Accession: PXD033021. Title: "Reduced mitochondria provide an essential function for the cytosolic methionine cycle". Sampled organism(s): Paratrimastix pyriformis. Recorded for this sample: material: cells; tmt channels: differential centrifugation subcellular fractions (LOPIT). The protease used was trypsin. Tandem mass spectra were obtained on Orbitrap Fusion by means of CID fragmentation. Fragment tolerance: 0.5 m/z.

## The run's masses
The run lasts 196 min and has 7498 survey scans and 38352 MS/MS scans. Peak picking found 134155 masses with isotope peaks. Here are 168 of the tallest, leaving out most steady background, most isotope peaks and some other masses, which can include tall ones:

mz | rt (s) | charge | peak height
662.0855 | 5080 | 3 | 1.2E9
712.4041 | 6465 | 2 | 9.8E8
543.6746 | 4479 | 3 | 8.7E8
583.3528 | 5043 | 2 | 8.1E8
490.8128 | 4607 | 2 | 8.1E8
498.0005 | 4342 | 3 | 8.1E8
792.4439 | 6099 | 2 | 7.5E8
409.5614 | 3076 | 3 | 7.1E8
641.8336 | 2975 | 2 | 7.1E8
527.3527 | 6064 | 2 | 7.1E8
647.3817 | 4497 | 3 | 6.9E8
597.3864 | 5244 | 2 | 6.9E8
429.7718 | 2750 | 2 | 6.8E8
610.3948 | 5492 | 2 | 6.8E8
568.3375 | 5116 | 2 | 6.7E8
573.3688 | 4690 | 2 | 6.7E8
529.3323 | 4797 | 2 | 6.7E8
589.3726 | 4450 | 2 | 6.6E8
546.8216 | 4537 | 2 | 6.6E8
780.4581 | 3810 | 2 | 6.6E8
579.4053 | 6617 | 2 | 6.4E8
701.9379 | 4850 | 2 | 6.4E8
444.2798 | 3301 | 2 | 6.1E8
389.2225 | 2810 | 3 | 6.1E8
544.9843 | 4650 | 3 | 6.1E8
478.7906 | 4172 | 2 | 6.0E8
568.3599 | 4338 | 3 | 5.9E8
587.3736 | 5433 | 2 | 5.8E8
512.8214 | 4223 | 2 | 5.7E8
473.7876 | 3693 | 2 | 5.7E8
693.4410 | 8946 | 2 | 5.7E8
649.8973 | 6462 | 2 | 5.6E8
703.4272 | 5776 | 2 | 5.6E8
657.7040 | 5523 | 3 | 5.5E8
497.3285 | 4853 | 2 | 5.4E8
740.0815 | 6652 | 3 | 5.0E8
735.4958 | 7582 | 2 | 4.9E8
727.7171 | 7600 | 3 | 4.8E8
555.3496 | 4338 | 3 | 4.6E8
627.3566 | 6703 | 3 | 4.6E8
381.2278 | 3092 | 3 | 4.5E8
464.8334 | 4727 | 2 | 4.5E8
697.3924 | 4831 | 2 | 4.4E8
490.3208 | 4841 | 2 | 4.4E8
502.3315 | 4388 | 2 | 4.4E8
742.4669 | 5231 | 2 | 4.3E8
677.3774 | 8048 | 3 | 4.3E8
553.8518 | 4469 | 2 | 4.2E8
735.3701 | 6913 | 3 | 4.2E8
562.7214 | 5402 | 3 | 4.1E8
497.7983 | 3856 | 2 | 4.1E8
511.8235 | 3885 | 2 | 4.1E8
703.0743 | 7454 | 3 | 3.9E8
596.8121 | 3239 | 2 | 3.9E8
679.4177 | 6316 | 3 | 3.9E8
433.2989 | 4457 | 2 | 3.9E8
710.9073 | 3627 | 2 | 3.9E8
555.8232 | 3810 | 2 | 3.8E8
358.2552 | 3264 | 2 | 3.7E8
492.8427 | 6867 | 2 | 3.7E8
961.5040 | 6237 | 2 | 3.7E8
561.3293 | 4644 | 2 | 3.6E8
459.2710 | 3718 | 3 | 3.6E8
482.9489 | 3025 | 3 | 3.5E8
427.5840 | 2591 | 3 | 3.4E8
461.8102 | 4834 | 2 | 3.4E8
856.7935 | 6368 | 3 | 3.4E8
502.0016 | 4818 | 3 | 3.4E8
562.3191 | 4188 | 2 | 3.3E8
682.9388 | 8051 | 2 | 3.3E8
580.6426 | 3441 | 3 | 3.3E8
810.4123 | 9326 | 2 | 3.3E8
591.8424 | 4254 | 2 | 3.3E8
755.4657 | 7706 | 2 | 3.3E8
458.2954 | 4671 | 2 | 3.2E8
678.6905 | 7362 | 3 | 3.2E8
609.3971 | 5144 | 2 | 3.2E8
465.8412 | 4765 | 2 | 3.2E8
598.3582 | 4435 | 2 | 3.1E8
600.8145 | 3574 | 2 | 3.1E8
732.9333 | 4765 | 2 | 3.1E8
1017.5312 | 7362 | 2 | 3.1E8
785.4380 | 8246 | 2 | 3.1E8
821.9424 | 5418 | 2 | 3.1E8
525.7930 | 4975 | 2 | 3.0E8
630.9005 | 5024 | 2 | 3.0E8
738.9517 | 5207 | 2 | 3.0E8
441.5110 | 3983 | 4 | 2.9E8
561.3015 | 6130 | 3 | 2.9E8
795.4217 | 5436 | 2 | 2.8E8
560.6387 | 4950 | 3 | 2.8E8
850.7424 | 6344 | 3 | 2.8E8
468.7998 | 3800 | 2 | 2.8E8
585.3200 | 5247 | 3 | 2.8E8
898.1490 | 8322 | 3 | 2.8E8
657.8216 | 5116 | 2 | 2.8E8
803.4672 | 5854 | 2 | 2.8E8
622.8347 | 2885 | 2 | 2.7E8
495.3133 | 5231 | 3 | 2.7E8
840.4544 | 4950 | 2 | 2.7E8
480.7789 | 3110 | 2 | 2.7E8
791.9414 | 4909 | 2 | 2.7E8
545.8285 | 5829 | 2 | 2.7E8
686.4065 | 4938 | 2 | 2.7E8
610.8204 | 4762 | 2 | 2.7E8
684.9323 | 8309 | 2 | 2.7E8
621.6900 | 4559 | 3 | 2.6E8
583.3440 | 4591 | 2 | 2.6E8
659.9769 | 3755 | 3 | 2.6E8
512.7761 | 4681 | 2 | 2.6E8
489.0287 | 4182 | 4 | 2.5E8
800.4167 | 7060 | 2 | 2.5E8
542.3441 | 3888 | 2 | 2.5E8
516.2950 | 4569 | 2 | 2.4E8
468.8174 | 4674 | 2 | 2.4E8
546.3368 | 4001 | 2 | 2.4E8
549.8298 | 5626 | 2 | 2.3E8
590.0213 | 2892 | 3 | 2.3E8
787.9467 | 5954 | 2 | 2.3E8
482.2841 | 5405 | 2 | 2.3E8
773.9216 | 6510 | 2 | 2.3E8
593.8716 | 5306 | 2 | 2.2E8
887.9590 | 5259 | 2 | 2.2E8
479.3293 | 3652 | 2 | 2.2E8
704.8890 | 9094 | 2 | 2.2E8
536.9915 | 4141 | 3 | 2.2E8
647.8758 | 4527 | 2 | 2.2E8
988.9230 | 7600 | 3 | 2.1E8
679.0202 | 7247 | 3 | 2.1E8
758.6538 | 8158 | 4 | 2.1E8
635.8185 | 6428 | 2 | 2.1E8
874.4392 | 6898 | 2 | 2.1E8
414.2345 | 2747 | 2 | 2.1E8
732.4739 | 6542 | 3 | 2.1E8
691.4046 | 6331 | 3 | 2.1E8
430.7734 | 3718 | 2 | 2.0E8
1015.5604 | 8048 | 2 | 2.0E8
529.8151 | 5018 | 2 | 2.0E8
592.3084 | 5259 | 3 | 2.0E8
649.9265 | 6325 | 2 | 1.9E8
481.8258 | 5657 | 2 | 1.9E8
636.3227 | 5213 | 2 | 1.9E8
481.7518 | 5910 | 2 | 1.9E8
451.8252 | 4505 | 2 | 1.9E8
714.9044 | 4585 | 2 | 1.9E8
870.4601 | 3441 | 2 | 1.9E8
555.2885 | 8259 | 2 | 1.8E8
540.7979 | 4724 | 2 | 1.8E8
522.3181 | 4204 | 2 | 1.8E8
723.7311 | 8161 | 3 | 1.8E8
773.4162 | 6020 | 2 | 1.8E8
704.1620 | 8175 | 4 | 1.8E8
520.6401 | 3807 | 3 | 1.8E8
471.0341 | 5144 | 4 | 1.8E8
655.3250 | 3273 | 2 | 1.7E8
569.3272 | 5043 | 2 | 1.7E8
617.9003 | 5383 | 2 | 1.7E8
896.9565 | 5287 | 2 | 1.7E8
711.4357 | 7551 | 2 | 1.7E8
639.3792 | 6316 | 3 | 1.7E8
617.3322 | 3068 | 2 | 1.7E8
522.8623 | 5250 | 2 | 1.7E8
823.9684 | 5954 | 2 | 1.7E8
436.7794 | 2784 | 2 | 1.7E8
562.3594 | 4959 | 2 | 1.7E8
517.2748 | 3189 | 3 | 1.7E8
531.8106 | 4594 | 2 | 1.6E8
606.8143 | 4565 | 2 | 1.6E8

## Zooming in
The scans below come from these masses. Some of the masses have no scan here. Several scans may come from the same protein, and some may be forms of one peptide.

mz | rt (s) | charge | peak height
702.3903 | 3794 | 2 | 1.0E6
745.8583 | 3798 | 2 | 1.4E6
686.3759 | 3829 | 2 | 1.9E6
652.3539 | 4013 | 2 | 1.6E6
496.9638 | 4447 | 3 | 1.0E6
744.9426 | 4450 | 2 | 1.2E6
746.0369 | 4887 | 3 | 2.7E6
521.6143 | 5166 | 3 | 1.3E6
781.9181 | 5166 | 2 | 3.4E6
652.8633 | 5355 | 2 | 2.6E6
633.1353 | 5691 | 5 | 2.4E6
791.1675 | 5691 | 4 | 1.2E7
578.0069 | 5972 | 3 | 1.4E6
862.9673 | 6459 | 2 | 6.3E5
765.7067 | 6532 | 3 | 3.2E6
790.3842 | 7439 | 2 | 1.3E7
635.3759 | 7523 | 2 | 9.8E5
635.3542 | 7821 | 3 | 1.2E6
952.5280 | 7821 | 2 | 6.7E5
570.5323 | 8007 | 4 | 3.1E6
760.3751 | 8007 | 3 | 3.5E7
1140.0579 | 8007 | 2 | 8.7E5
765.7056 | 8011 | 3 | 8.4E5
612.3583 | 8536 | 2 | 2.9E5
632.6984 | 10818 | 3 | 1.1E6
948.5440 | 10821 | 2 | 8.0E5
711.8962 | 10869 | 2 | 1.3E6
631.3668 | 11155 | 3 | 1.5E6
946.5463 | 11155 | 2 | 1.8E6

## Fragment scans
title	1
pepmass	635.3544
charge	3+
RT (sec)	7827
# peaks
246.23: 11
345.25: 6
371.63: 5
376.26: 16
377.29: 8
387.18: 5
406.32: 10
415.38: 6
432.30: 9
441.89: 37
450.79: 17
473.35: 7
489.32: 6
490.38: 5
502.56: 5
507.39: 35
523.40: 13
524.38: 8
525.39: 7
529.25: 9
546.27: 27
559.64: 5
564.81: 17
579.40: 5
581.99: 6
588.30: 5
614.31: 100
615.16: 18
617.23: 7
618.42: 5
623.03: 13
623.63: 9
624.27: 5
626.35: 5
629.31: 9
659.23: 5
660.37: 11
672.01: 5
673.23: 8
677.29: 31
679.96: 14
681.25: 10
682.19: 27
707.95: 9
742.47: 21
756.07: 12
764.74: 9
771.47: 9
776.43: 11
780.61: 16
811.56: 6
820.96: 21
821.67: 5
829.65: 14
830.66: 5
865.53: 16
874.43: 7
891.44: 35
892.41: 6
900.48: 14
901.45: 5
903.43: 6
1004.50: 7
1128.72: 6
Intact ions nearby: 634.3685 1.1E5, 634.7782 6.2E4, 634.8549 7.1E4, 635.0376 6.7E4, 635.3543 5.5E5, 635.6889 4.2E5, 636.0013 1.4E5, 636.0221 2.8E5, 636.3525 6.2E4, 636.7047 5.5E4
Candidates, best first: {"[TMT6plex]-IQTGISAIDVMNSVAR": 0.99}
Source protein: Vacuolar proton pump subunit B (PAPYR_10012, A0ABQ8U8N5)
Peak identities: 614.31 [b10++]; 891.44 [y8+]; 507.39 [b8++]; 677.29 [y6+]; 546.27 [y5+]; 820.96 [b14-H2O++]; 742.47 [b5+]; 564.81 [b9++]; 450.79 [b7++]; 865.53 [b15++]; 780.61 [b13++]; 900.48 [b7+]; 679.96 [b11++]; 660.37 [y6-NH3+]; 246.23 [y2+]; 776.43 [y7+]; 432.30 [y4+]; 771.47 [b13-H2O++]; 529.25 [y5-NH3+ or y10-H2O++]; 1004.50 [y9+]; 874.43 [y8-NH3+]; 811.56 [b6-H2O+]; 892.41 [y8+ 13C]; 1128.72 [b9+]; 345.25 [y3+]; 581.99 [y11++]; 901.45 [b7+ 13C]

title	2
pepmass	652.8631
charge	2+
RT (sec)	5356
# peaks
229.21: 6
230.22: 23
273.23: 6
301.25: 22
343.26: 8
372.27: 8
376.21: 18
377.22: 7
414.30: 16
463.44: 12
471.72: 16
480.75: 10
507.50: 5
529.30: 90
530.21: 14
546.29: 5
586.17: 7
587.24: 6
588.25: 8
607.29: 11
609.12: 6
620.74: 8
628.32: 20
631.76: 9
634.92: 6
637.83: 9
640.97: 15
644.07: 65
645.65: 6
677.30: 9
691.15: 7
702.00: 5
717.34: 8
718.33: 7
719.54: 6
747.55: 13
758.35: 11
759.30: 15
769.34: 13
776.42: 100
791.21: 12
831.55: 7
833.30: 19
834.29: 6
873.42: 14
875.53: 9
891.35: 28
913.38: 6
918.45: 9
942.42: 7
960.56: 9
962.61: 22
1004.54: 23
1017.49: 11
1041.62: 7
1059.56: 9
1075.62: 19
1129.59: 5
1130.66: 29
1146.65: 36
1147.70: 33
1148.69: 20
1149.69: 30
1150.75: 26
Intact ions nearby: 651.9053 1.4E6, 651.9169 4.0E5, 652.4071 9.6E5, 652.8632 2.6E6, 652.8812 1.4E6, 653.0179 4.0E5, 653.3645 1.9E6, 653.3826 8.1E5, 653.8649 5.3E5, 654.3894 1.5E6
Compared with scan 1, this peptide measures about 599.33 Da lighter. Recurring here: that scan's y5+, y6+, y7+, y8+ and y9+. Moved by the same mass: that scan's b7+ to 301.25 (b1+ here), b9+ to 529.30 (b3+ here).
Candidates, best first: {"[TMT6plex]-AIDVMNSVAR": 0.99}
Source protein: Vacuolar proton pump subunit B (PAPYR_10012, A0ABQ8U8N5)
Peak identities: 776.42 [y7+]; 529.30 [b3+]; 644.07 [precursor-H2O++]; 1130.66 [b9+]; 891.35 [y8+]; 1004.54 [y9+]; 301.25 [b1+]; 628.32 [b4+]; 414.30 [b2+]; 759.30 [b5+ or y7-NH3+]; 530.21 [b3+ 13C]; 873.42 [b6+]; 758.35 [y7-H2O+]; 960.56 [b7+]; 677.30 [y6+]; 1059.56 [b8+]; 942.42 [b7-H2O+]; 1041.62 [b8-H2O+]; 273.23 [a1+]; 229.21 [y2-NH3+]; 546.29 [y5+]

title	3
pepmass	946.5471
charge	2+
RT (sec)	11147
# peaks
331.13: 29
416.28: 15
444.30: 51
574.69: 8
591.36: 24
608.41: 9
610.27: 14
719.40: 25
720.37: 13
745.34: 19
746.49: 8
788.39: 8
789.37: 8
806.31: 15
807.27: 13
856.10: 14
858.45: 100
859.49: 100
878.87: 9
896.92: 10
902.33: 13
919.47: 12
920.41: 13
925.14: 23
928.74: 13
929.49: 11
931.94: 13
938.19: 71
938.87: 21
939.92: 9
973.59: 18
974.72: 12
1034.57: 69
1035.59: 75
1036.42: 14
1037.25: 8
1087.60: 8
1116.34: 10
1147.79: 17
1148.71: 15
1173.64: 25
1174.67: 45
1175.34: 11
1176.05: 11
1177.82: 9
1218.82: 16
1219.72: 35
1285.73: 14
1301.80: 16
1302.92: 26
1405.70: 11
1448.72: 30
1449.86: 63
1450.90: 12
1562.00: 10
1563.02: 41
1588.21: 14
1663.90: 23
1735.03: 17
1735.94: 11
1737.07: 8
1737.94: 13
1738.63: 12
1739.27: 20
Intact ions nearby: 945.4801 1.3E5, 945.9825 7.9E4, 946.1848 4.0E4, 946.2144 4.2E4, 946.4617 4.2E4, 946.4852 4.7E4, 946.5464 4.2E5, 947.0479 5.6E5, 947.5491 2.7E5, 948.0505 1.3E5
Candidates, best first: {"[TMT6plex]-TIFQSLDLAWSLLR": 0.99}
Source protein: Vacuolar proton pump subunit B (PAPYR_10012, A0ABQ8U8N5)
Peak identities: 858.45 [y7+]; 1034.57 [b7+]; 444.30 [b2+]; 1448.72 [y12+]; 331.13 [b1+]; 719.40 [b4+]; 1173.64 [y10+]; 591.36 [b3+]; 745.34 [y6+]; 973.59 [y8+]; 1147.79 [b8+]; 1218.82 [b9+]; 1301.80 [y11+]; 416.28 [a2+]; 806.31 [b5+]; 1148.71 [b8+ 13C]; 902.33 [b6-NH3+]; 720.37 [b4+ 13C]; 974.72 [y8+ 13C]; 919.47 [b6+]; 1562.00 [y13+]; 788.39 [b5-H2O+]; 746.49 [y6+ 13C]

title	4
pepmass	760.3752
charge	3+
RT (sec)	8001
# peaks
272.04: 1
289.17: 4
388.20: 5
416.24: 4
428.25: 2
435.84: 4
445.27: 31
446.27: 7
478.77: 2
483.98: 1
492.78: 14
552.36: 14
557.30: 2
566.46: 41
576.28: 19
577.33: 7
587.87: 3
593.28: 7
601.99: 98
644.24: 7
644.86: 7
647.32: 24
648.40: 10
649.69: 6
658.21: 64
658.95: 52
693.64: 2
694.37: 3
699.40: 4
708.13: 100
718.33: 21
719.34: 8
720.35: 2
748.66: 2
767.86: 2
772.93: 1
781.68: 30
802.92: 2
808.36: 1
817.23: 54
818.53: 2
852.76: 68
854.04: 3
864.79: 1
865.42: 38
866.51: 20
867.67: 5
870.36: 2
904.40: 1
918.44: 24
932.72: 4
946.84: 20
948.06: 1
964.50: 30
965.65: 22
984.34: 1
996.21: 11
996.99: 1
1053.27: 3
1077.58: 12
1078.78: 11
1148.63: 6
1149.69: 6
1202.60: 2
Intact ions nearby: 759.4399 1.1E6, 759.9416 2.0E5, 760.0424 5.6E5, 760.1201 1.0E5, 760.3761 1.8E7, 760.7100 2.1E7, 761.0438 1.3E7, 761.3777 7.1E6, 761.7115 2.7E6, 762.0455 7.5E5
Candidates, best first: {"[TMT6plex]-ADSHDDNFAIVFAAMGVNR": 0.99}
Source protein: Vacuolar proton pump subunit B (PAPYR_10012, A0ABQ8U8N5)
Peak identities: 708.13 [b11++]; 601.99 [b9++]; 852.76 [b14++]; 658.21 [b10++]; 817.23 [b13++]; 566.46 [b8++]; 865.42 [y8+]; 445.27 [y4+]; 964.50 [y9+]; 781.68 [b12++]; 647.32 [y6+]; 965.65 [y9+ 13C]; 718.33 [y7+]; 866.51 [y8+ 13C]; 946.84 [b16++]; 576.28 [y5+]; 492.78 [b7++]; 1077.58 [y10+]; 996.21 [b17++]; 719.34 [y7+ 13C]; 577.33 [y5+ 13C]; 446.27 [y4+ 13C]; 1148.63 [y11+]; 416.24 [b2+]; 932.72 [y17++]; 289.17 [y2+]; 435.84 [b6++]; 1053.27 [b18++]; 1202.60 [b9+]; 870.36 [b6+]

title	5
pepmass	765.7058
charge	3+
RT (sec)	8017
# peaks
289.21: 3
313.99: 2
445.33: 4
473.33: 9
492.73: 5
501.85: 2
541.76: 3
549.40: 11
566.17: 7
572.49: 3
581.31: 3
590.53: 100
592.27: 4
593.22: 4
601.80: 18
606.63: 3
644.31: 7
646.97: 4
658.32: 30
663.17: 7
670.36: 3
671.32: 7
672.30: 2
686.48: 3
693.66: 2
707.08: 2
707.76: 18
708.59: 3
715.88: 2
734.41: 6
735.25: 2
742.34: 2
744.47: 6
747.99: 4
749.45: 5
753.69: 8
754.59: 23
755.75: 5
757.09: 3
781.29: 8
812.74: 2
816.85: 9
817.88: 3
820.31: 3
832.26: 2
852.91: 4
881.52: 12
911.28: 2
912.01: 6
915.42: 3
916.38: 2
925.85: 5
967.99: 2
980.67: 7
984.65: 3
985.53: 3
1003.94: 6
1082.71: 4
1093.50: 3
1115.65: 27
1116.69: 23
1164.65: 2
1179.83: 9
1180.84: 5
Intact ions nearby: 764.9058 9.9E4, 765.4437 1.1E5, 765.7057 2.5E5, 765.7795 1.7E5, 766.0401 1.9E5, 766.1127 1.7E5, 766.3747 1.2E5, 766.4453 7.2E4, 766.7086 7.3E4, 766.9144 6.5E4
Relative to scan 4, the neutral mass is about 15.99 Da heavier. Shared peaks include scan 4's b9++, b10++, b11++, b13++, y2+ and y4+. Shifted by that mass: that scan's y5+ to 592.27, y7+ to 734.41, y8+ to 881.52, y9+ to 980.67, y10+ to 1093.50.
Candidates, best first: {"[TMT6plex]-ADSHDDNFAIVFAAM[Oxidation]GVNR": 0.99}
Source protein: Vacuolar proton pump subunit B (PAPYR_10012, A0ABQ8U8N5)
Peak identities: 658.32 [b10++]; 601.80 [b9++]; 707.76 [b11++]; 881.52 [y8+]; 816.85 [b13++]; 980.67 [y9+]; 734.41 [y7+]; 445.33 [y4+]; 592.27 [y5+]; 984.65 [b7+]; 1093.50 [y10+]; 289.21 [y2+]; 1164.65 [y11+]; 735.25 [y7+ 13C]

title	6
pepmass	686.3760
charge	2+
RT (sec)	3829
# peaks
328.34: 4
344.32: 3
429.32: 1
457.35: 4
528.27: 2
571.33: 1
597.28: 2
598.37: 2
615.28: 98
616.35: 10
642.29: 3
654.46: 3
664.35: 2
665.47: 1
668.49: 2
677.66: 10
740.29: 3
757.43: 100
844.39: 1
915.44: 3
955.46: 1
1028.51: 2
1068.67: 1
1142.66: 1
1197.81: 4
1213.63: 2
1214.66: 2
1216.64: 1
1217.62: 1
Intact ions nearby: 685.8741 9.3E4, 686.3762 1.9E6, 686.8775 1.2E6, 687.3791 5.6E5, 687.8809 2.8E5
Candidates, best first: {"[TMT6plex]-NLANDPTIER": 0.99}
Source protein: Vacuolar proton pump subunit B (PAPYR_10012, A0ABQ8U8N5)
Peak identities: 757.43 [b5+]; 615.28 [y5+]; 677.66 [precursor-H2O++]; 616.35 [y5+ 13C]; 457.35 [b2+]; 344.32 [b1+]; 915.44 [y8+]; 642.29 [b4+]; 740.29 [b5-NH3+]; 528.27 [b3+]; 597.28 [y5-H2O+]; 955.46 [b7+]; 429.32 [a2+]

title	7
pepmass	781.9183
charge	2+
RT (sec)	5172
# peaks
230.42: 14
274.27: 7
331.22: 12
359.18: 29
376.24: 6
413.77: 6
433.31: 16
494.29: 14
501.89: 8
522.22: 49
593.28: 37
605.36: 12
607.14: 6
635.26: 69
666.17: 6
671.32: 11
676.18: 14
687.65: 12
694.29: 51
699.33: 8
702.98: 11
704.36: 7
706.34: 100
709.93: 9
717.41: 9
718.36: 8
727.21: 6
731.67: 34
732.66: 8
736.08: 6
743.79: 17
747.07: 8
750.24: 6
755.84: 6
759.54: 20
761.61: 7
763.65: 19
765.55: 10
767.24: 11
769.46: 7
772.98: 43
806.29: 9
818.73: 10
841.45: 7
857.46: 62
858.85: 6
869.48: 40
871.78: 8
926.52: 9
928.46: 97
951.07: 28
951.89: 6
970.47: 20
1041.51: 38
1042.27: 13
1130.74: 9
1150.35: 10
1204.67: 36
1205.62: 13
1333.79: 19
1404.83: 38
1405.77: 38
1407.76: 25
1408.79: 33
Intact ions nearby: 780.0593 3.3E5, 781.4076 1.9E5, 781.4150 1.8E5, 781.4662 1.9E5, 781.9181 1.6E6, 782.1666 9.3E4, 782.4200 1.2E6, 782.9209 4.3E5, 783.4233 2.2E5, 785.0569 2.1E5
Candidates, best first: {"[TMT6plex]-EYLAYTC[Carbamidomethyl]GK[TMT6plex]": 0.99}
Source protein: Vacuolar proton pump subunit B (PAPYR_10012, A0ABQ8U8N5)
Peak identities: 706.34 [b4+]; 928.46 [y6+]; 635.26 [b3+]; 857.46 [y5+]; 694.29 [y4+]; 522.22 [b2+]; 772.98 [precursor-H2O++]; 869.48 [b5+]; 1041.51 [y7+]; 593.28 [y3+]; 1204.67 [y8+]; 359.18 [b1+]; 970.47 [b6+]; 433.31 [y2+]; 494.29 [a2+]; 1205.62 [y8+ 13C]; 331.22 [a1+]; 841.45 [a5+]; 376.24 [y1+]

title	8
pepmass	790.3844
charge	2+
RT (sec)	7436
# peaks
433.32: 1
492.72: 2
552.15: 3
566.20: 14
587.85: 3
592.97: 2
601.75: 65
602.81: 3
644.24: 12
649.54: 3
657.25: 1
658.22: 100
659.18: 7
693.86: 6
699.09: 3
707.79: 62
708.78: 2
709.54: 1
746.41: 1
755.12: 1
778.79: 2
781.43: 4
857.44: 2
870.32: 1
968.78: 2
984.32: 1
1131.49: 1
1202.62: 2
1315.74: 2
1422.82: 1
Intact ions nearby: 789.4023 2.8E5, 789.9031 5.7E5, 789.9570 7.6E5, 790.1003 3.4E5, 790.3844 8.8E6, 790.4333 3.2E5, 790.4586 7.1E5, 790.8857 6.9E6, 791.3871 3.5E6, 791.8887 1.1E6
Compared with scan 4, this peptide measures about 699.35 Da lighter. Recurring here: that scan's b8++, b9+, b9++, b10++ and b11++.
Candidates, best first: {"[TMT6plex]-ADSHDDNFAIVF": 0.99}
Source protein: Vacuolar proton pump subunit B (PAPYR_10012, A0ABQ8U8N5)
Peak identities: 658.22 [b10++]; 601.75 [b9++]; 707.79 [b11++]; 566.20 [b8++]; 781.43 [precursor-H2O++]; 699.09 [b11-H2O++]; 649.54 [b10-H2O++]; 1202.62 [b9+]; 1315.74 [b10+]

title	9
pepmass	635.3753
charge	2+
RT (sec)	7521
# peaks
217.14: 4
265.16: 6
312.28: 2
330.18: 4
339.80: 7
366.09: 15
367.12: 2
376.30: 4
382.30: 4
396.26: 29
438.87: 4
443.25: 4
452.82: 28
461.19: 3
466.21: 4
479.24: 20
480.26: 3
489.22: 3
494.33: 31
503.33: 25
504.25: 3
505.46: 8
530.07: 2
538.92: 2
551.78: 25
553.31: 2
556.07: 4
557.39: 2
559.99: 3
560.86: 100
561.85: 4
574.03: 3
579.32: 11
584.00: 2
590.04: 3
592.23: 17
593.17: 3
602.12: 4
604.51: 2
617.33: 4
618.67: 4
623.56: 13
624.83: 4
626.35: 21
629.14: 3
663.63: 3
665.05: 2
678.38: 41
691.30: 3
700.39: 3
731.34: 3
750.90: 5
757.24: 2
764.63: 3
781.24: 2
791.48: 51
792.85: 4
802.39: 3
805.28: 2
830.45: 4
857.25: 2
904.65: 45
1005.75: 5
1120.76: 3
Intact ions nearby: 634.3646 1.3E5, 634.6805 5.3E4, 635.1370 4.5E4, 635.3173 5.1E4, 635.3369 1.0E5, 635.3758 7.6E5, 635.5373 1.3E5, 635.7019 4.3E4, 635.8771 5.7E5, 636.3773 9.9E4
Candidates, best first: {"[TMT6plex]-HVLVILTDM": 0.99}
Source protein: Vacuolar proton pump subunit B (PAPYR_10012, A0ABQ8U8N5)
Peak identities: 560.86 [b8++]; 791.48 [b5+]; 904.65 [b6+]; 678.38 [b4+]; 494.33 [b7-H2O++]; 396.26 [b5++]; 452.82 [b6++]; 503.33 [b7++]; 551.78 [b8-H2O++]; 626.35 [precursor-H2O++]; 479.24 [y4+]; 592.23 [y5+]; 366.09 [y3+]; 579.32 [b3+]; 265.16 [y2+]; 1005.75 [b7+]; 466.21 [b2+]; 691.30 [y6+]; 1120.76 [b8+]; 480.26 [y4+ 13C]; 461.19 [y4-H2O+]; 593.17 [y5+ 13C]

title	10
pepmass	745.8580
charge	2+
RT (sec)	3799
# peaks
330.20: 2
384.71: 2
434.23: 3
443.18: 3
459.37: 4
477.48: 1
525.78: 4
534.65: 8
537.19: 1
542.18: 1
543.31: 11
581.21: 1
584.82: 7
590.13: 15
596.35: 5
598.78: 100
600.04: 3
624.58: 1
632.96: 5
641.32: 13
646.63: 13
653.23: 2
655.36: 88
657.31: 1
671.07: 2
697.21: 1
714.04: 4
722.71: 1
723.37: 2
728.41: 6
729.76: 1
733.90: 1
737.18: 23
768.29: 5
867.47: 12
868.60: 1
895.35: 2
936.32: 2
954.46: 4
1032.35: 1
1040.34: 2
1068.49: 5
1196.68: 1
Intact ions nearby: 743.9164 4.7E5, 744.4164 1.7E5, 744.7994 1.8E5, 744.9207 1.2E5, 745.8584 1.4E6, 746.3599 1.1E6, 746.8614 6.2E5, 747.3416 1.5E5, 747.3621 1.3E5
Candidates, best first: {"[TMT6plex]-NDHGDVSNQLY": 0.99}
Source protein: Vacuolar proton pump subunit B (PAPYR_10012, A0ABQ8U8N5)
Peak identities: 598.78 [b9++]; 655.36 [b10++]; 737.18 [precursor-H2O++]; 867.47 [b6+]; 768.29 [b5+]; 1068.49 [b8+]; 596.35 [b3+]; 954.46 [b7+]; 459.37 [b2+]; 434.23 [b6++]; 936.32 [b7-H2O+]; 868.60 [b6+ 13C]

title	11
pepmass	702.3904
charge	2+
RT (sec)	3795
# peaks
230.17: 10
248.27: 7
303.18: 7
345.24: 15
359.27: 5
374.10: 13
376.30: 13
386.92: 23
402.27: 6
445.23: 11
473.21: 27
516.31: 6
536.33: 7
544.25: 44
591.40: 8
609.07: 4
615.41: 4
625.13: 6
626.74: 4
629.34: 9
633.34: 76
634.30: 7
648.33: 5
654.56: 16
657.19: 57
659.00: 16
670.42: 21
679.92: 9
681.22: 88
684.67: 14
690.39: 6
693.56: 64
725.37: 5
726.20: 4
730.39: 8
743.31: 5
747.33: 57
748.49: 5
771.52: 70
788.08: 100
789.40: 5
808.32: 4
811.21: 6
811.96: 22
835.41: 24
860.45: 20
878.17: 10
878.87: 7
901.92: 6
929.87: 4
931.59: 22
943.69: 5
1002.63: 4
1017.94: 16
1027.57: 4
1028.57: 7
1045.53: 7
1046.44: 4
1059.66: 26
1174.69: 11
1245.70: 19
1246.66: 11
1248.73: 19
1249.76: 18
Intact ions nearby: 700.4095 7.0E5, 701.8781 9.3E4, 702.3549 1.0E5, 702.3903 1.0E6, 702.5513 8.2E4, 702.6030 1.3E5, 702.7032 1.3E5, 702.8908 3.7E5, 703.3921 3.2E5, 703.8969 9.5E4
Candidates, best first: {"[TMT6plex]-DGAAINPC[Carbamidomethyl]K[TMT6plex]": 0.99}
Source protein: Vacuolar proton pump subunit B (PAPYR_10012, A0ABQ8U8N5)
Peak identities: 633.34 [y3+]; 771.52 [b6+]; 693.56 [precursor-H2O++]; 747.33 [y4+]; 657.19 [b5+]; 544.25 [b4+]; 473.21 [b3+]; 1059.66 [y8+]; 931.59 [y6+]; 860.45 [y5+]; 345.24 [b1+]; 376.30 [y1+]; 374.10 [a2+ or y4++]; 445.23 [a3+]; 629.34 [a5+]; 730.39 [y4-NH3+]; 1028.57 [b8+]; 536.33 [y2+]; 634.30 [y3+ 13C]; 402.27 [b2+]; 516.31 [a4+]; 743.31 [a6+]; 359.27 [y1-NH3+]; 748.49 [y4+ 13C]; 615.41 [y3-H2O+]; 1002.63 [y7+]

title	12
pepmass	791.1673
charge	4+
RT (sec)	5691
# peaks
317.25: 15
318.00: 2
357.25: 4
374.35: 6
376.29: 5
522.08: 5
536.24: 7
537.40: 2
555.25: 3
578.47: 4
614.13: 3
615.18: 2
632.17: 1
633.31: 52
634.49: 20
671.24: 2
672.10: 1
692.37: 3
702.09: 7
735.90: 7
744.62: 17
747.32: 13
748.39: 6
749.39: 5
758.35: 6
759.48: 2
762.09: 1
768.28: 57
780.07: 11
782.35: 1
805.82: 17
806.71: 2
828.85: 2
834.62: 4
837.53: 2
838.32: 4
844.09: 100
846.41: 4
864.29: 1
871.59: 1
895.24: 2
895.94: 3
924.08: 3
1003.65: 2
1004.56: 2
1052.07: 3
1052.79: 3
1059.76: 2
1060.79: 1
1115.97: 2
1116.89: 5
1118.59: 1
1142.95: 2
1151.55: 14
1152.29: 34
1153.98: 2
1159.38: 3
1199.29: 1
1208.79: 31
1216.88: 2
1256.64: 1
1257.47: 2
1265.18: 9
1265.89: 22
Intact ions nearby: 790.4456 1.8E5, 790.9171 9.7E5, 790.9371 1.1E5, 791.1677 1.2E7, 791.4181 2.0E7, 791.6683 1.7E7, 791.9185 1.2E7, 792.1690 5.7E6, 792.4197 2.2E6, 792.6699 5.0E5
Compared with scan 11, the neutral mass is about 1757.87 Da heavier. Recurring here: scan 11's y1+, y2+, y3+ and y4+.
Candidates, best first: {"[TMT6plex]-PIDHGPPVIADEYRPTDGAAINPC[Carbamidomethyl]K[TMT6plex]": 0.99}
Source protein: Vacuolar proton pump subunit B (PAPYR_10012, A0ABQ8U8N5)
Peak identities: 844.09 [b22+++]; 768.28 [b20+++]; 633.31 [y3+]; 634.49 [y3+ 13C]; 805.82 [b21+++]; 744.62 [b19+++]; 317.25 [y3++]; 1151.55 [b20++]; 747.32 [y4+]; 1265.18 [b22++]; 735.90 [b12++]; 536.24 [y2+]; 374.35 [y4++]; 748.39 [y4+ 13C]; 749.39 [b5+]; 376.29 [y1+]; 578.47 [b9++]; 692.37 [b4+]; 555.25 [b3+]; 537.40 [y2+ 13C]

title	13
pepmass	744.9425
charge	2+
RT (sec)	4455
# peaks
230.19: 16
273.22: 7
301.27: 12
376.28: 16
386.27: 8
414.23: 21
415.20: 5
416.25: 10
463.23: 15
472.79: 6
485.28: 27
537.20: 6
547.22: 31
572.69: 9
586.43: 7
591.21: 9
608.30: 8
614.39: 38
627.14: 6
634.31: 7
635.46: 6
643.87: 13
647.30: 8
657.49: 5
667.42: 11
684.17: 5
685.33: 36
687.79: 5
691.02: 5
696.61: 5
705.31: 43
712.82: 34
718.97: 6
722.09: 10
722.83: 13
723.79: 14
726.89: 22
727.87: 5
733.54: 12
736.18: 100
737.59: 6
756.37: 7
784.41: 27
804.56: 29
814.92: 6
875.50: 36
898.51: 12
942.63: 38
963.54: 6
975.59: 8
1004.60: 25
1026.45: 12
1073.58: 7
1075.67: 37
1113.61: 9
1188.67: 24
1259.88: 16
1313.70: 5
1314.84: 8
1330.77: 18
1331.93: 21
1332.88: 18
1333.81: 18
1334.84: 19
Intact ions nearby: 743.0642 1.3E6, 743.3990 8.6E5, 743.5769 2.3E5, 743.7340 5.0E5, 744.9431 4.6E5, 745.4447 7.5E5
Candidates, best first: {"[TMT6plex]-GQVLEVSGNK[TMT6plex]": 0.98}
Source protein: Vacuolar proton pump subunit B (PAPYR_10012, A0ABQ8U8N5)
Peak identities: 736.18 [precursor-H2O++]; 942.63 [b7+]; 547.22 [y3+]; 376.28 [y1+]; 733.54 [y5+]; 1113.61 [b9+]; 975.59 [y7+]; 756.37 [b5+]; 634.31 [y4+]

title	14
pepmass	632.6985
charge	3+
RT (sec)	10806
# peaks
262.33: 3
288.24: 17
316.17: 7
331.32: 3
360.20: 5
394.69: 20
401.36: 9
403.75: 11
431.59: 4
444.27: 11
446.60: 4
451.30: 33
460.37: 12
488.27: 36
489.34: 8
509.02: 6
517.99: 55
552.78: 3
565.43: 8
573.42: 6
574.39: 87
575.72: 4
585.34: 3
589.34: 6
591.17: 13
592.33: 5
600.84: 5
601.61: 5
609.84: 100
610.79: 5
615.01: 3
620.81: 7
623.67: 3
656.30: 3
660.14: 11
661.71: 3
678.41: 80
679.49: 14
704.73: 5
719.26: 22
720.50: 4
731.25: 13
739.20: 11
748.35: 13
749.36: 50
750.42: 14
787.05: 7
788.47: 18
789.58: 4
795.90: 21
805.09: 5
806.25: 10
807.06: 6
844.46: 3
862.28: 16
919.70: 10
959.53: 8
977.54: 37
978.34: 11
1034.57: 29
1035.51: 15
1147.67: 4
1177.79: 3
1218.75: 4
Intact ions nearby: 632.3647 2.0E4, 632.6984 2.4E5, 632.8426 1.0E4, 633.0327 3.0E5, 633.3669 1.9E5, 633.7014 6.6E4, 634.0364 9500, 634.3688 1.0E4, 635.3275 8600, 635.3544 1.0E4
Against scan 3, this peptide measures about 3.99 Da heavier. Shared peaks include scan 3's b2+, b3+, b4+, b5+, b6+, b7+, b8+ and b9+. Moved by the same mass: that scan's y6+ to 749.36, y7+ to 862.28, y8+ to 977.54, y10+ to 1177.79.
Candidates, best first: {"[TMT6plex]-TIFQSLDLAW[Trp->Kynurenin]SLLR": 0.90}
Source protein: Vacuolar proton pump subunit B (PAPYR_10012, A0ABQ8U8N5)
Peak identities: 609.84 [b9++]; 574.39 [b8++]; 678.41 [y5+]; 517.99 [b7++]; 749.36 [y6+]; 977.54 [y8+]; 488.27 [y4+]; 1034.57 [b7+]; 719.26 [b4+]; 795.90 [b12-H2O++]; 788.47 [b5-H2O+]; 288.24 [y2+]; 862.28 [y7+]; 1035.51 [b7+ 13C]; 679.49 [y5+ 13C]; 750.42 [y6+ 13C]; 748.35 [b11++]; 591.17 [b3+]; 731.25 [y6-H2O+]; 460.37 [b6++]; 978.34 [y8+ 13C]; 444.27 [b2+]; 403.75 [b5++]; 806.25 [b5+]; 919.70 [b6+]; 401.36 [y3+]; 959.53 [y8-H2O+]; 565.43 [b8-H2O++]; 573.42 [b3-H2O+]; 589.34 [y10++]; 807.06 [b5+ 13C]; 600.84 [b9-H2O++]; 592.33 [b3+ 13C]; 805.09 [b12++]; 1147.67 [b8+]; 789.58 [b5-H2O+ 13C]; 1218.75 [b9+]; 331.32 [b1+]; 1177.79 [y10+]; 844.46 [y7-H2O+]

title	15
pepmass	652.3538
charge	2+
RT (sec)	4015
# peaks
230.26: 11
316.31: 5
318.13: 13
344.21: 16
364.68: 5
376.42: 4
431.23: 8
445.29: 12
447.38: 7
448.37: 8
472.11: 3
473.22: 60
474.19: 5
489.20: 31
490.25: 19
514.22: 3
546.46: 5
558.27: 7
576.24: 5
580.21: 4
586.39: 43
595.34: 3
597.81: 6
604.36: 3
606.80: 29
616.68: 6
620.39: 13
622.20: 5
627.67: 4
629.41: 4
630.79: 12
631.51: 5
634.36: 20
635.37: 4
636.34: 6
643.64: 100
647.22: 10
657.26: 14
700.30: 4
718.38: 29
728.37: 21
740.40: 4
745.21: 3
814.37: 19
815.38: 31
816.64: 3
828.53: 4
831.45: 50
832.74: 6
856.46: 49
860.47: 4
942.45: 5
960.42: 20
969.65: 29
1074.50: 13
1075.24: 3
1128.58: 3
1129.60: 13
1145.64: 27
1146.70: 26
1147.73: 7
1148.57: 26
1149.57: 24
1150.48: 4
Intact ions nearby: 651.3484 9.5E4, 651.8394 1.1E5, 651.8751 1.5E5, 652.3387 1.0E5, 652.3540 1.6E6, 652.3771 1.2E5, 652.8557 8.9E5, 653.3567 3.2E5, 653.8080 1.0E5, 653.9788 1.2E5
Candidates, best first: {"[TMT6plex]-NEIAAQIC[Carbamidomethyl]R": 0.99}
Source protein: Vacuolar proton pump subunit B (PAPYR_10012, A0ABQ8U8N5)
Peak identities: 643.64 [precursor-H2O++]; 473.22 [b2+]; 831.45 [y7+]; 856.46 [b6+]; 586.39 [b3+]; 969.65 [b7+]; 718.38 [y6+]; 728.37 [b5+]; 960.42 [y8+]; 814.37 [y7-NH3+]; 344.21 [b1+]; 657.26 [b4+]; 318.13 [y2-NH3+]; 1129.60 [b8+]; 445.29 [a2+]; 647.22 [y5+]; 431.23 [y3-NH3+]; 448.37 [y3+]; 576.24 [y4+]; 942.45 [y8-H2O+]; 474.19 [b2+ 13C]; 316.31 [a1+]; 828.53 [a6+]

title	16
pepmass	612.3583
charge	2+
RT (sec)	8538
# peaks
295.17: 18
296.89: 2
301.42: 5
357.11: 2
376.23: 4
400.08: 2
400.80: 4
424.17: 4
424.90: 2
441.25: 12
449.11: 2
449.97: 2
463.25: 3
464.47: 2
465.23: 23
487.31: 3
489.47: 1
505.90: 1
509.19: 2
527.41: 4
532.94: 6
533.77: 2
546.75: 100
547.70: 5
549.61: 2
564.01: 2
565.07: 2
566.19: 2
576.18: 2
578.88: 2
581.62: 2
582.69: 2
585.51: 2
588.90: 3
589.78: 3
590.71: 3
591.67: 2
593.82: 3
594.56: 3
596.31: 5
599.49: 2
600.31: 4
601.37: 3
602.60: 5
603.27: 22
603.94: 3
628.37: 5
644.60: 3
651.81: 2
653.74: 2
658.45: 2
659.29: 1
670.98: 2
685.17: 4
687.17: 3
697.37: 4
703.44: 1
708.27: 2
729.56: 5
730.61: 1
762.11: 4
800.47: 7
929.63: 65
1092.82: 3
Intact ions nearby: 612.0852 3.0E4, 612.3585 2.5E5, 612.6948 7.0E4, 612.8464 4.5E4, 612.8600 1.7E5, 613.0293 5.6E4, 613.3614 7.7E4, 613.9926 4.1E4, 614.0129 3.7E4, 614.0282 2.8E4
Candidates, best first: {"[TMT6plex]-LALTTAEYL": 0.99}
Source protein: Vacuolar proton pump subunit B (PAPYR_10012, A0ABQ8U8N5)
Peak identities: 929.63 [b7+]; 603.27 [precursor-H2O++]; 295.17 [y2+]; 800.47 [b6+]; 729.56 [b5+]; 628.37 [b4+]; 596.31 [y5+]; 697.37 [y6+]; 527.41 [b3+]; 424.17 [y3+]; 1092.82 [b8+]; 730.61 [b5+ 13C]

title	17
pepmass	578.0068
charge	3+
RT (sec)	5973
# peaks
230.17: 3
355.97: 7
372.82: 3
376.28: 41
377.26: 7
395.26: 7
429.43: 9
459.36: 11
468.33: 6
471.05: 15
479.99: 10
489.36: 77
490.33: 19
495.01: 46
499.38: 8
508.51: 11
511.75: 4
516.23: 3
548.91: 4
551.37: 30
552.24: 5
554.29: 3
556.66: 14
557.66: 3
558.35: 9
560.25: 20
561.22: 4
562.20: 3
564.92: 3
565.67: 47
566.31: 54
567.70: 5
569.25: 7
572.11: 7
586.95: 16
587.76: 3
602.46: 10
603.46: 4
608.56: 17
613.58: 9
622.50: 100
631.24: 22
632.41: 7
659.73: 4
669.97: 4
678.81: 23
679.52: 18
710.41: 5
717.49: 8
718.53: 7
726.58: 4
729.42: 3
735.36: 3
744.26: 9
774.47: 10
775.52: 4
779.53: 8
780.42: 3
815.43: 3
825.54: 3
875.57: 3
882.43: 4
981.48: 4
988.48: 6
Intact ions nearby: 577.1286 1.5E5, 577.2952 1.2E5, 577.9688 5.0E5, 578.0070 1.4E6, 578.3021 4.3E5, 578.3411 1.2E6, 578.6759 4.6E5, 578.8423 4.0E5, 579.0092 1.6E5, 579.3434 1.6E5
Candidates, best first: {"[TMT6plex]-THLEFTGDILK[TMT6plex]": 0.99}
Source protein: Vacuolar proton pump subunit B (PAPYR_10012, A0ABQ8U8N5)
Peak identities: 622.50 [b9++]; 489.36 [y2+]; 565.67 [b8++]; 376.28 [y1+]; 678.81 [b10++]; 490.33 [y2+ 13C]; 471.05 [b6-H2O++]; 508.51 [b7++]; 479.99 [b6++]; 602.46 [y3+]; 774.47 [y5+]; 429.43 [b5++ or y6-H2O++]; 613.58 [b9-H2O++]; 717.49 [y4+]; 377.26 [y1+ 13C]; 468.33 [b2+]; 710.41 [b4+]; 603.46 [y3+ 13C]; 775.52 [y5+ 13C]; 875.57 [y6+]

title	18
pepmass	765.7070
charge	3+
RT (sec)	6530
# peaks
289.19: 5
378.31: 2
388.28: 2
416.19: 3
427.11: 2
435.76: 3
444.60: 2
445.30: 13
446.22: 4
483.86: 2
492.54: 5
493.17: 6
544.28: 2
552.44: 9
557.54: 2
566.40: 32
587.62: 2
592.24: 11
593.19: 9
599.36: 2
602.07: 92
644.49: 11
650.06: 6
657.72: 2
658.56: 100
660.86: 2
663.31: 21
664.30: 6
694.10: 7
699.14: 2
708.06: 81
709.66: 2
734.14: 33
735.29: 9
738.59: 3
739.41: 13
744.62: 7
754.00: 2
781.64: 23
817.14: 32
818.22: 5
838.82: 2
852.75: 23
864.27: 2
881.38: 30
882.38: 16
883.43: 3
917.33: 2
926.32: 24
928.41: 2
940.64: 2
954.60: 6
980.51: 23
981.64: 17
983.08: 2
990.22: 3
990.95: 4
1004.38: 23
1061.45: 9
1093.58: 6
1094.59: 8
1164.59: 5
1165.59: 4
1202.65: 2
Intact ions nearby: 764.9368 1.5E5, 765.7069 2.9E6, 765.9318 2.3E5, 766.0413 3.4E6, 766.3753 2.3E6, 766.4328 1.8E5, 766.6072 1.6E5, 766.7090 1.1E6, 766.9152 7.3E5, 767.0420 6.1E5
The same precursor as scan 5, but 25 min earlier. Shared peaks include scan 5's y2+, y4+, y5+, y7+, y8+, y9+, y10+ and y11+.
Candidates, best first: {"[TMT6plex]-ADSHDDNFAIVFAAM[Oxidation]GVNR": 0.99}
Source protein: Vacuolar proton pump subunit B (PAPYR_10012, A0ABQ8U8N5)
Peak identities: 658.56 [b10++]; 602.07 [b9++]; 708.06 [b11++]; 734.14 [y7+]; 566.40 [b8++]; 817.14 [b13++]; 881.38 [y8+]; 926.32 [b15++]; 1004.38 [b17++]; 852.75 [b14++]; 781.64 [b12++]; 980.51 [y9+]; 663.31 [y6+]; 981.64 [y9+ 13C]; 882.38 [y8+ 13C]; 445.30 [y4+]; 592.24 [y5+]; 735.29 [y7+ 13C]; 1061.45 [b18++]; 1093.58 [y10+]; 954.60 [b16++]; 664.30 [y6+ 13C]; 289.19 [y2+]; 1164.59 [y11+]; 1165.59 [y11+ 13C]; 446.22 [y4+ 13C]; 416.19 [b2+]; 435.76 [b6++]; 940.64 [y17++]

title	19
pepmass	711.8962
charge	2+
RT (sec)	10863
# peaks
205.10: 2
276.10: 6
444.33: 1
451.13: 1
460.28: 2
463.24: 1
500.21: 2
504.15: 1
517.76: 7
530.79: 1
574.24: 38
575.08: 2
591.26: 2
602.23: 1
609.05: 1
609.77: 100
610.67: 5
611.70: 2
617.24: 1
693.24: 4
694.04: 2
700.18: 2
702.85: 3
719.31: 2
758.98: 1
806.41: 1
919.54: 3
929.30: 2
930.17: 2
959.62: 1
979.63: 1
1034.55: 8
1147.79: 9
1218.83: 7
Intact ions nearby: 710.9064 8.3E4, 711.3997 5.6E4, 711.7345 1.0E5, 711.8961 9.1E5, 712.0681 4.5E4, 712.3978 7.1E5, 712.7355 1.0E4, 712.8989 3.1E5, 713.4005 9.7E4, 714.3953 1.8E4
Compared with scan 3, this peptide measures about 469.30 Da lighter. The peaks in common include scan 3's b6+, b7+, b8+ and b9+. Shifted by that mass: that scan's y6+ to 276.10 (y2+ here).
Candidates, best first: {"[TMT6plex]-TIFQSLDLAW": 0.99}
Source protein: Vacuolar proton pump subunit B (PAPYR_10012, A0ABQ8U8N5)
Peak identities: 1147.79 [b8+]; 1034.55 [b7+]; 1218.83 [b9+]; 276.10 [y2+]; 919.54 [b6+]; 702.85 [precursor-H2O++]; 205.10 [y1+]

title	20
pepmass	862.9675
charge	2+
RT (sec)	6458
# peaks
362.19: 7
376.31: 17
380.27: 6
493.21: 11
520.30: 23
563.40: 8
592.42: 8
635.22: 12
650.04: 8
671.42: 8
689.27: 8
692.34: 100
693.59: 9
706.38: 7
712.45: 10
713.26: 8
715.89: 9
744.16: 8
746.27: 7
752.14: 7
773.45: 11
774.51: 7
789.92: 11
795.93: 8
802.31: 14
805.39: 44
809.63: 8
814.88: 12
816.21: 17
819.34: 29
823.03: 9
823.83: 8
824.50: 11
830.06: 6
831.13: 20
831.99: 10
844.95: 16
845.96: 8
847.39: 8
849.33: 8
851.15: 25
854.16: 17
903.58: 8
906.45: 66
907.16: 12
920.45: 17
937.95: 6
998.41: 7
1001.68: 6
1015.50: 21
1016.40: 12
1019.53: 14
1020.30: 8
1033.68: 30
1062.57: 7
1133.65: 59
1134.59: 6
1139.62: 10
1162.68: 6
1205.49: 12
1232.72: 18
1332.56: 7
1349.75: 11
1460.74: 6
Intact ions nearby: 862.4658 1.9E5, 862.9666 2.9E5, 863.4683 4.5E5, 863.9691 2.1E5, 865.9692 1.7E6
Candidates, best first: {"YSEIVNLTLGDGSK[TMT6plex]": 0.99}
Source protein: Vacuolar proton pump subunit B (PAPYR_10012, A0ABQ8U8N5)
Peak identities: 692.34 [y5+]; 906.45 [y7+]; 1133.65 [y9+]; 805.39 [y6+]; 819.34 [b7+]; 520.30 [y3+]; 1015.50 [b9-H2O+]; 1232.72 [y10+]; 854.16 [precursor-H2O++]; 376.31 [y1+]; 920.45 [b8+]; 802.31 [b7-NH3+]; 1019.53 [y8+]; 1016.40 [b9-H2O+ 13C]; 635.22 [y4+]; 1205.49 [b11+]; 1349.75 [b13+]; 493.21 [b4+]; 689.27 [b6-NH3+]; 1332.56 [b13-NH3+]; 706.38 [b6+]; 1062.57 [a10+]; 362.19 [b3-H2O+]; 1134.59 [y9+ 13C]; 1001.68 [y8-H2O+]; 380.27 [b3+]

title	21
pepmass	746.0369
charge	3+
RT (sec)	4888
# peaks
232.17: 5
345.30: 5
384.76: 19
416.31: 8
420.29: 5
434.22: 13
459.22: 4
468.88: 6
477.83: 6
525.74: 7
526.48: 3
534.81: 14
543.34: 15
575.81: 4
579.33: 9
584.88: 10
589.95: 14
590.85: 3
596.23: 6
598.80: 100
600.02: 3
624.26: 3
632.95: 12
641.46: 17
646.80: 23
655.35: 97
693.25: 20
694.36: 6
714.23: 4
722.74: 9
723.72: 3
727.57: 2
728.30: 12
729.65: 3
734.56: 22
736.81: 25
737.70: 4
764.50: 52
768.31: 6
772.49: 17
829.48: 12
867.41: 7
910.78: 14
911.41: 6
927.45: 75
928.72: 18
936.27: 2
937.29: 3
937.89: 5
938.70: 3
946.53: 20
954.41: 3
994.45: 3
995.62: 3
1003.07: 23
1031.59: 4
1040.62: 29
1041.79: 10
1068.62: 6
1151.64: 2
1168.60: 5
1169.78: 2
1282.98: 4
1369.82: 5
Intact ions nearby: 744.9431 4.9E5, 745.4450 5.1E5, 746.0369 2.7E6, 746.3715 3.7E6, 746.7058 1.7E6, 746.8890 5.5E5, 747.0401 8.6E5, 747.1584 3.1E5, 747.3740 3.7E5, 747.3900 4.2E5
Relative to scan 10, the neutral mass is about 745.39 Da heavier. Shared peaks include scan 10's b3+, b5+, b6+, b6++, b7+, b8+, b9++ and b10++.
Candidates, best first: {"[TMT6plex]-NDHGDVSNQLYANYAIGR": 0.99}
Source protein: Vacuolar proton pump subunit B (PAPYR_10012, A0ABQ8U8N5)
Peak identities: 598.80 [b9++]; 655.35 [b10++]; 927.45 [y8+]; 764.50 [y7+]; 1040.62 [y9+]; 736.81 [b11++]; 646.80 [b10-NH3++ or b10-H2O++]; 1003.07 [b16++]; 946.53 [b15++]; 693.25 [y6+]; 384.76 [b5++]; 772.49 [b12++]; 589.95 [b9-H2O++]; 910.78 [b14++]; 534.81 [b8++]; 434.22 [b6++]; 728.30 [b11-H2O++ or b11-NH3++]; 829.48 [b13++]; 1041.79 [y9+ 13C]; 584.88 [y10++]; 579.33 [y5+]; 416.31 [y4+]; 867.41 [b6+]; 477.83 [b7++]; 596.23 [b3+]; 768.31 [b5+]; 1068.62 [b8+]; 694.36 [y6+ 13C]; 1168.60 [y10+]; 232.17 [y2+]; 1369.82 [y12+]; 345.30 [y3+]; 459.22 [b2+]; 1031.59 [b17++]; 954.41 [b7+]; 1169.78 [y10+ 13C]; 1151.64 [y10-NH3+]

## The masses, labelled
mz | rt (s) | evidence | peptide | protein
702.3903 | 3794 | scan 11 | [TMT6plex]-DGAAINPC[Carbamidomethyl]K[TMT6plex] | Vacuolar proton pump subunit B (A0ABQ8U8N5)
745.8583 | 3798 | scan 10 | [TMT6plex]-NDHGDVSNQLY | Vacuolar proton pump subunit B (A0ABQ8U8N5)
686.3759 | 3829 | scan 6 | [TMT6plex]-NLANDPTIER | Vacuolar proton pump subunit B (A0ABQ8U8N5)
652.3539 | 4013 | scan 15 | [TMT6plex]-NEIAAQIC[Carbamidomethyl]R | Vacuolar proton pump subunit B (A0ABQ8U8N5)
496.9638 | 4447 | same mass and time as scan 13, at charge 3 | [TMT6plex]-GQVLEVSGNK[TMT6plex] | Vacuolar proton pump subunit B (A0ABQ8U8N5)
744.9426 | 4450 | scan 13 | [TMT6plex]-GQVLEVSGNK[TMT6plex] | Vacuolar proton pump subunit B (A0ABQ8U8N5)
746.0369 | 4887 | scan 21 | [TMT6plex]-NDHGDVSNQLYANYAIGR | Vacuolar proton pump subunit B (A0ABQ8U8N5)
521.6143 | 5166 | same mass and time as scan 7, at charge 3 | [TMT6plex]-EYLAYTC[Carbamidomethyl]GK[TMT6plex] | Vacuolar proton pump subunit B (A0ABQ8U8N5)
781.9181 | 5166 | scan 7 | [TMT6plex]-EYLAYTC[Carbamidomethyl]GK[TMT6plex] | Vacuolar proton pump subunit B (A0ABQ8U8N5)
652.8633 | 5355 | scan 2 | [TMT6plex]-AIDVMNSVAR | Vacuolar proton pump subunit B (A0ABQ8U8N5)
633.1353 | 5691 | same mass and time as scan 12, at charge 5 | [TMT6plex]-PIDHGPPVIADEYRPTDGAAINPC[Carbamidomethyl]K[TMT6plex] | Vacuolar proton pump subunit B (A0ABQ8U8N5)
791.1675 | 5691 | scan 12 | [TMT6plex]-PIDHGPPVIADEYRPTDGAAINPC[Carbamidomethyl]K[TMT6plex] | Vacuolar proton pump subunit B (A0ABQ8U8N5)
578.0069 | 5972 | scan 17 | [TMT6plex]-THLEFTGDILK[TMT6plex] | Vacuolar proton pump subunit B (A0ABQ8U8N5)
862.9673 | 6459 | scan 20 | YSEIVNLTLGDGSK[TMT6plex] | Vacuolar proton pump subunit B (A0ABQ8U8N5)
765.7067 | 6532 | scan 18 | [TMT6plex]-ADSHDDNFAIVFAAM[Oxidation]GVNR | Vacuolar proton pump subunit B (A0ABQ8U8N5)
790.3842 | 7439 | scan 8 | [TMT6plex]-ADSHDDNFAIVF | Vacuolar proton pump subunit B (A0ABQ8U8N5)
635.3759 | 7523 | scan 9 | [TMT6plex]-HVLVILTDM | Vacuolar proton pump subunit B (A0ABQ8U8N5)
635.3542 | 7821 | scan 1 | [TMT6plex]-IQTGISAIDVMNSVAR | Vacuolar proton pump subunit B (A0ABQ8U8N5)
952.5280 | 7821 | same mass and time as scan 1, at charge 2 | [TMT6plex]-IQTGISAIDVMNSVAR | Vacuolar proton pump subunit B (A0ABQ8U8N5)
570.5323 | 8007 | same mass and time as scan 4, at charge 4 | [TMT6plex]-ADSHDDNFAIVFAAMGVNR | Vacuolar proton pump subunit B (A0ABQ8U8N5)
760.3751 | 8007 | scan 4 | [TMT6plex]-ADSHDDNFAIVFAAMGVNR | Vacuolar proton pump subunit B (A0ABQ8U8N5)
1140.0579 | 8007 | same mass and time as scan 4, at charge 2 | [TMT6plex]-ADSHDDNFAIVFAAMGVNR | Vacuolar proton pump subunit B (A0ABQ8U8N5)
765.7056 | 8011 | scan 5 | [TMT6plex]-ADSHDDNFAIVFAAM[Oxidation]GVNR | Vacuolar proton pump subunit B (A0ABQ8U8N5)
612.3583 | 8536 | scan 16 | [TMT6plex]-LALTTAEYL | Vacuolar proton pump subunit B (A0ABQ8U8N5)
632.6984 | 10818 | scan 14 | [TMT6plex]-TIFQSLDLAW[Trp->Kynurenin]SLLR | Vacuolar proton pump subunit B (A0ABQ8U8N5)
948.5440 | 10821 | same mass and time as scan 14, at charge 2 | [TMT6plex]-TIFQSLDLAW[Trp->Kynurenin]SLLR | Vacuolar proton pump subunit B (A0ABQ8U8N5)
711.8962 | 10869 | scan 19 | [TMT6plex]-TIFQSLDLAW | Vacuolar proton pump subunit B (A0ABQ8U8N5)
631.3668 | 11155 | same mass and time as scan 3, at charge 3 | [TMT6plex]-TIFQSLDLAWSLLR | Vacuolar proton pump subunit B (A0ABQ8U8N5)
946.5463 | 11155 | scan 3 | [TMT6plex]-TIFQSLDLAWSLLR | Vacuolar proton pump subunit B (A0ABQ8U8N5)

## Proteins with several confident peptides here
- Scans 1, 2, 3, 4, 5, 6, 7, 8, 9, 10, 11, 12, 13, 14, 15, 16, 17, 18, 19, 20 and 21: 18 peptides of Vacuolar proton pump subunit B (PAPYR_10012, A0ABQ8U8N5). These scans cover residues 26-39, 42-51, 68-78, 96-120, 128-143, 158-166, 177-195, 219-228, 234-257, 370-387 and 429-442 of its 470 residues.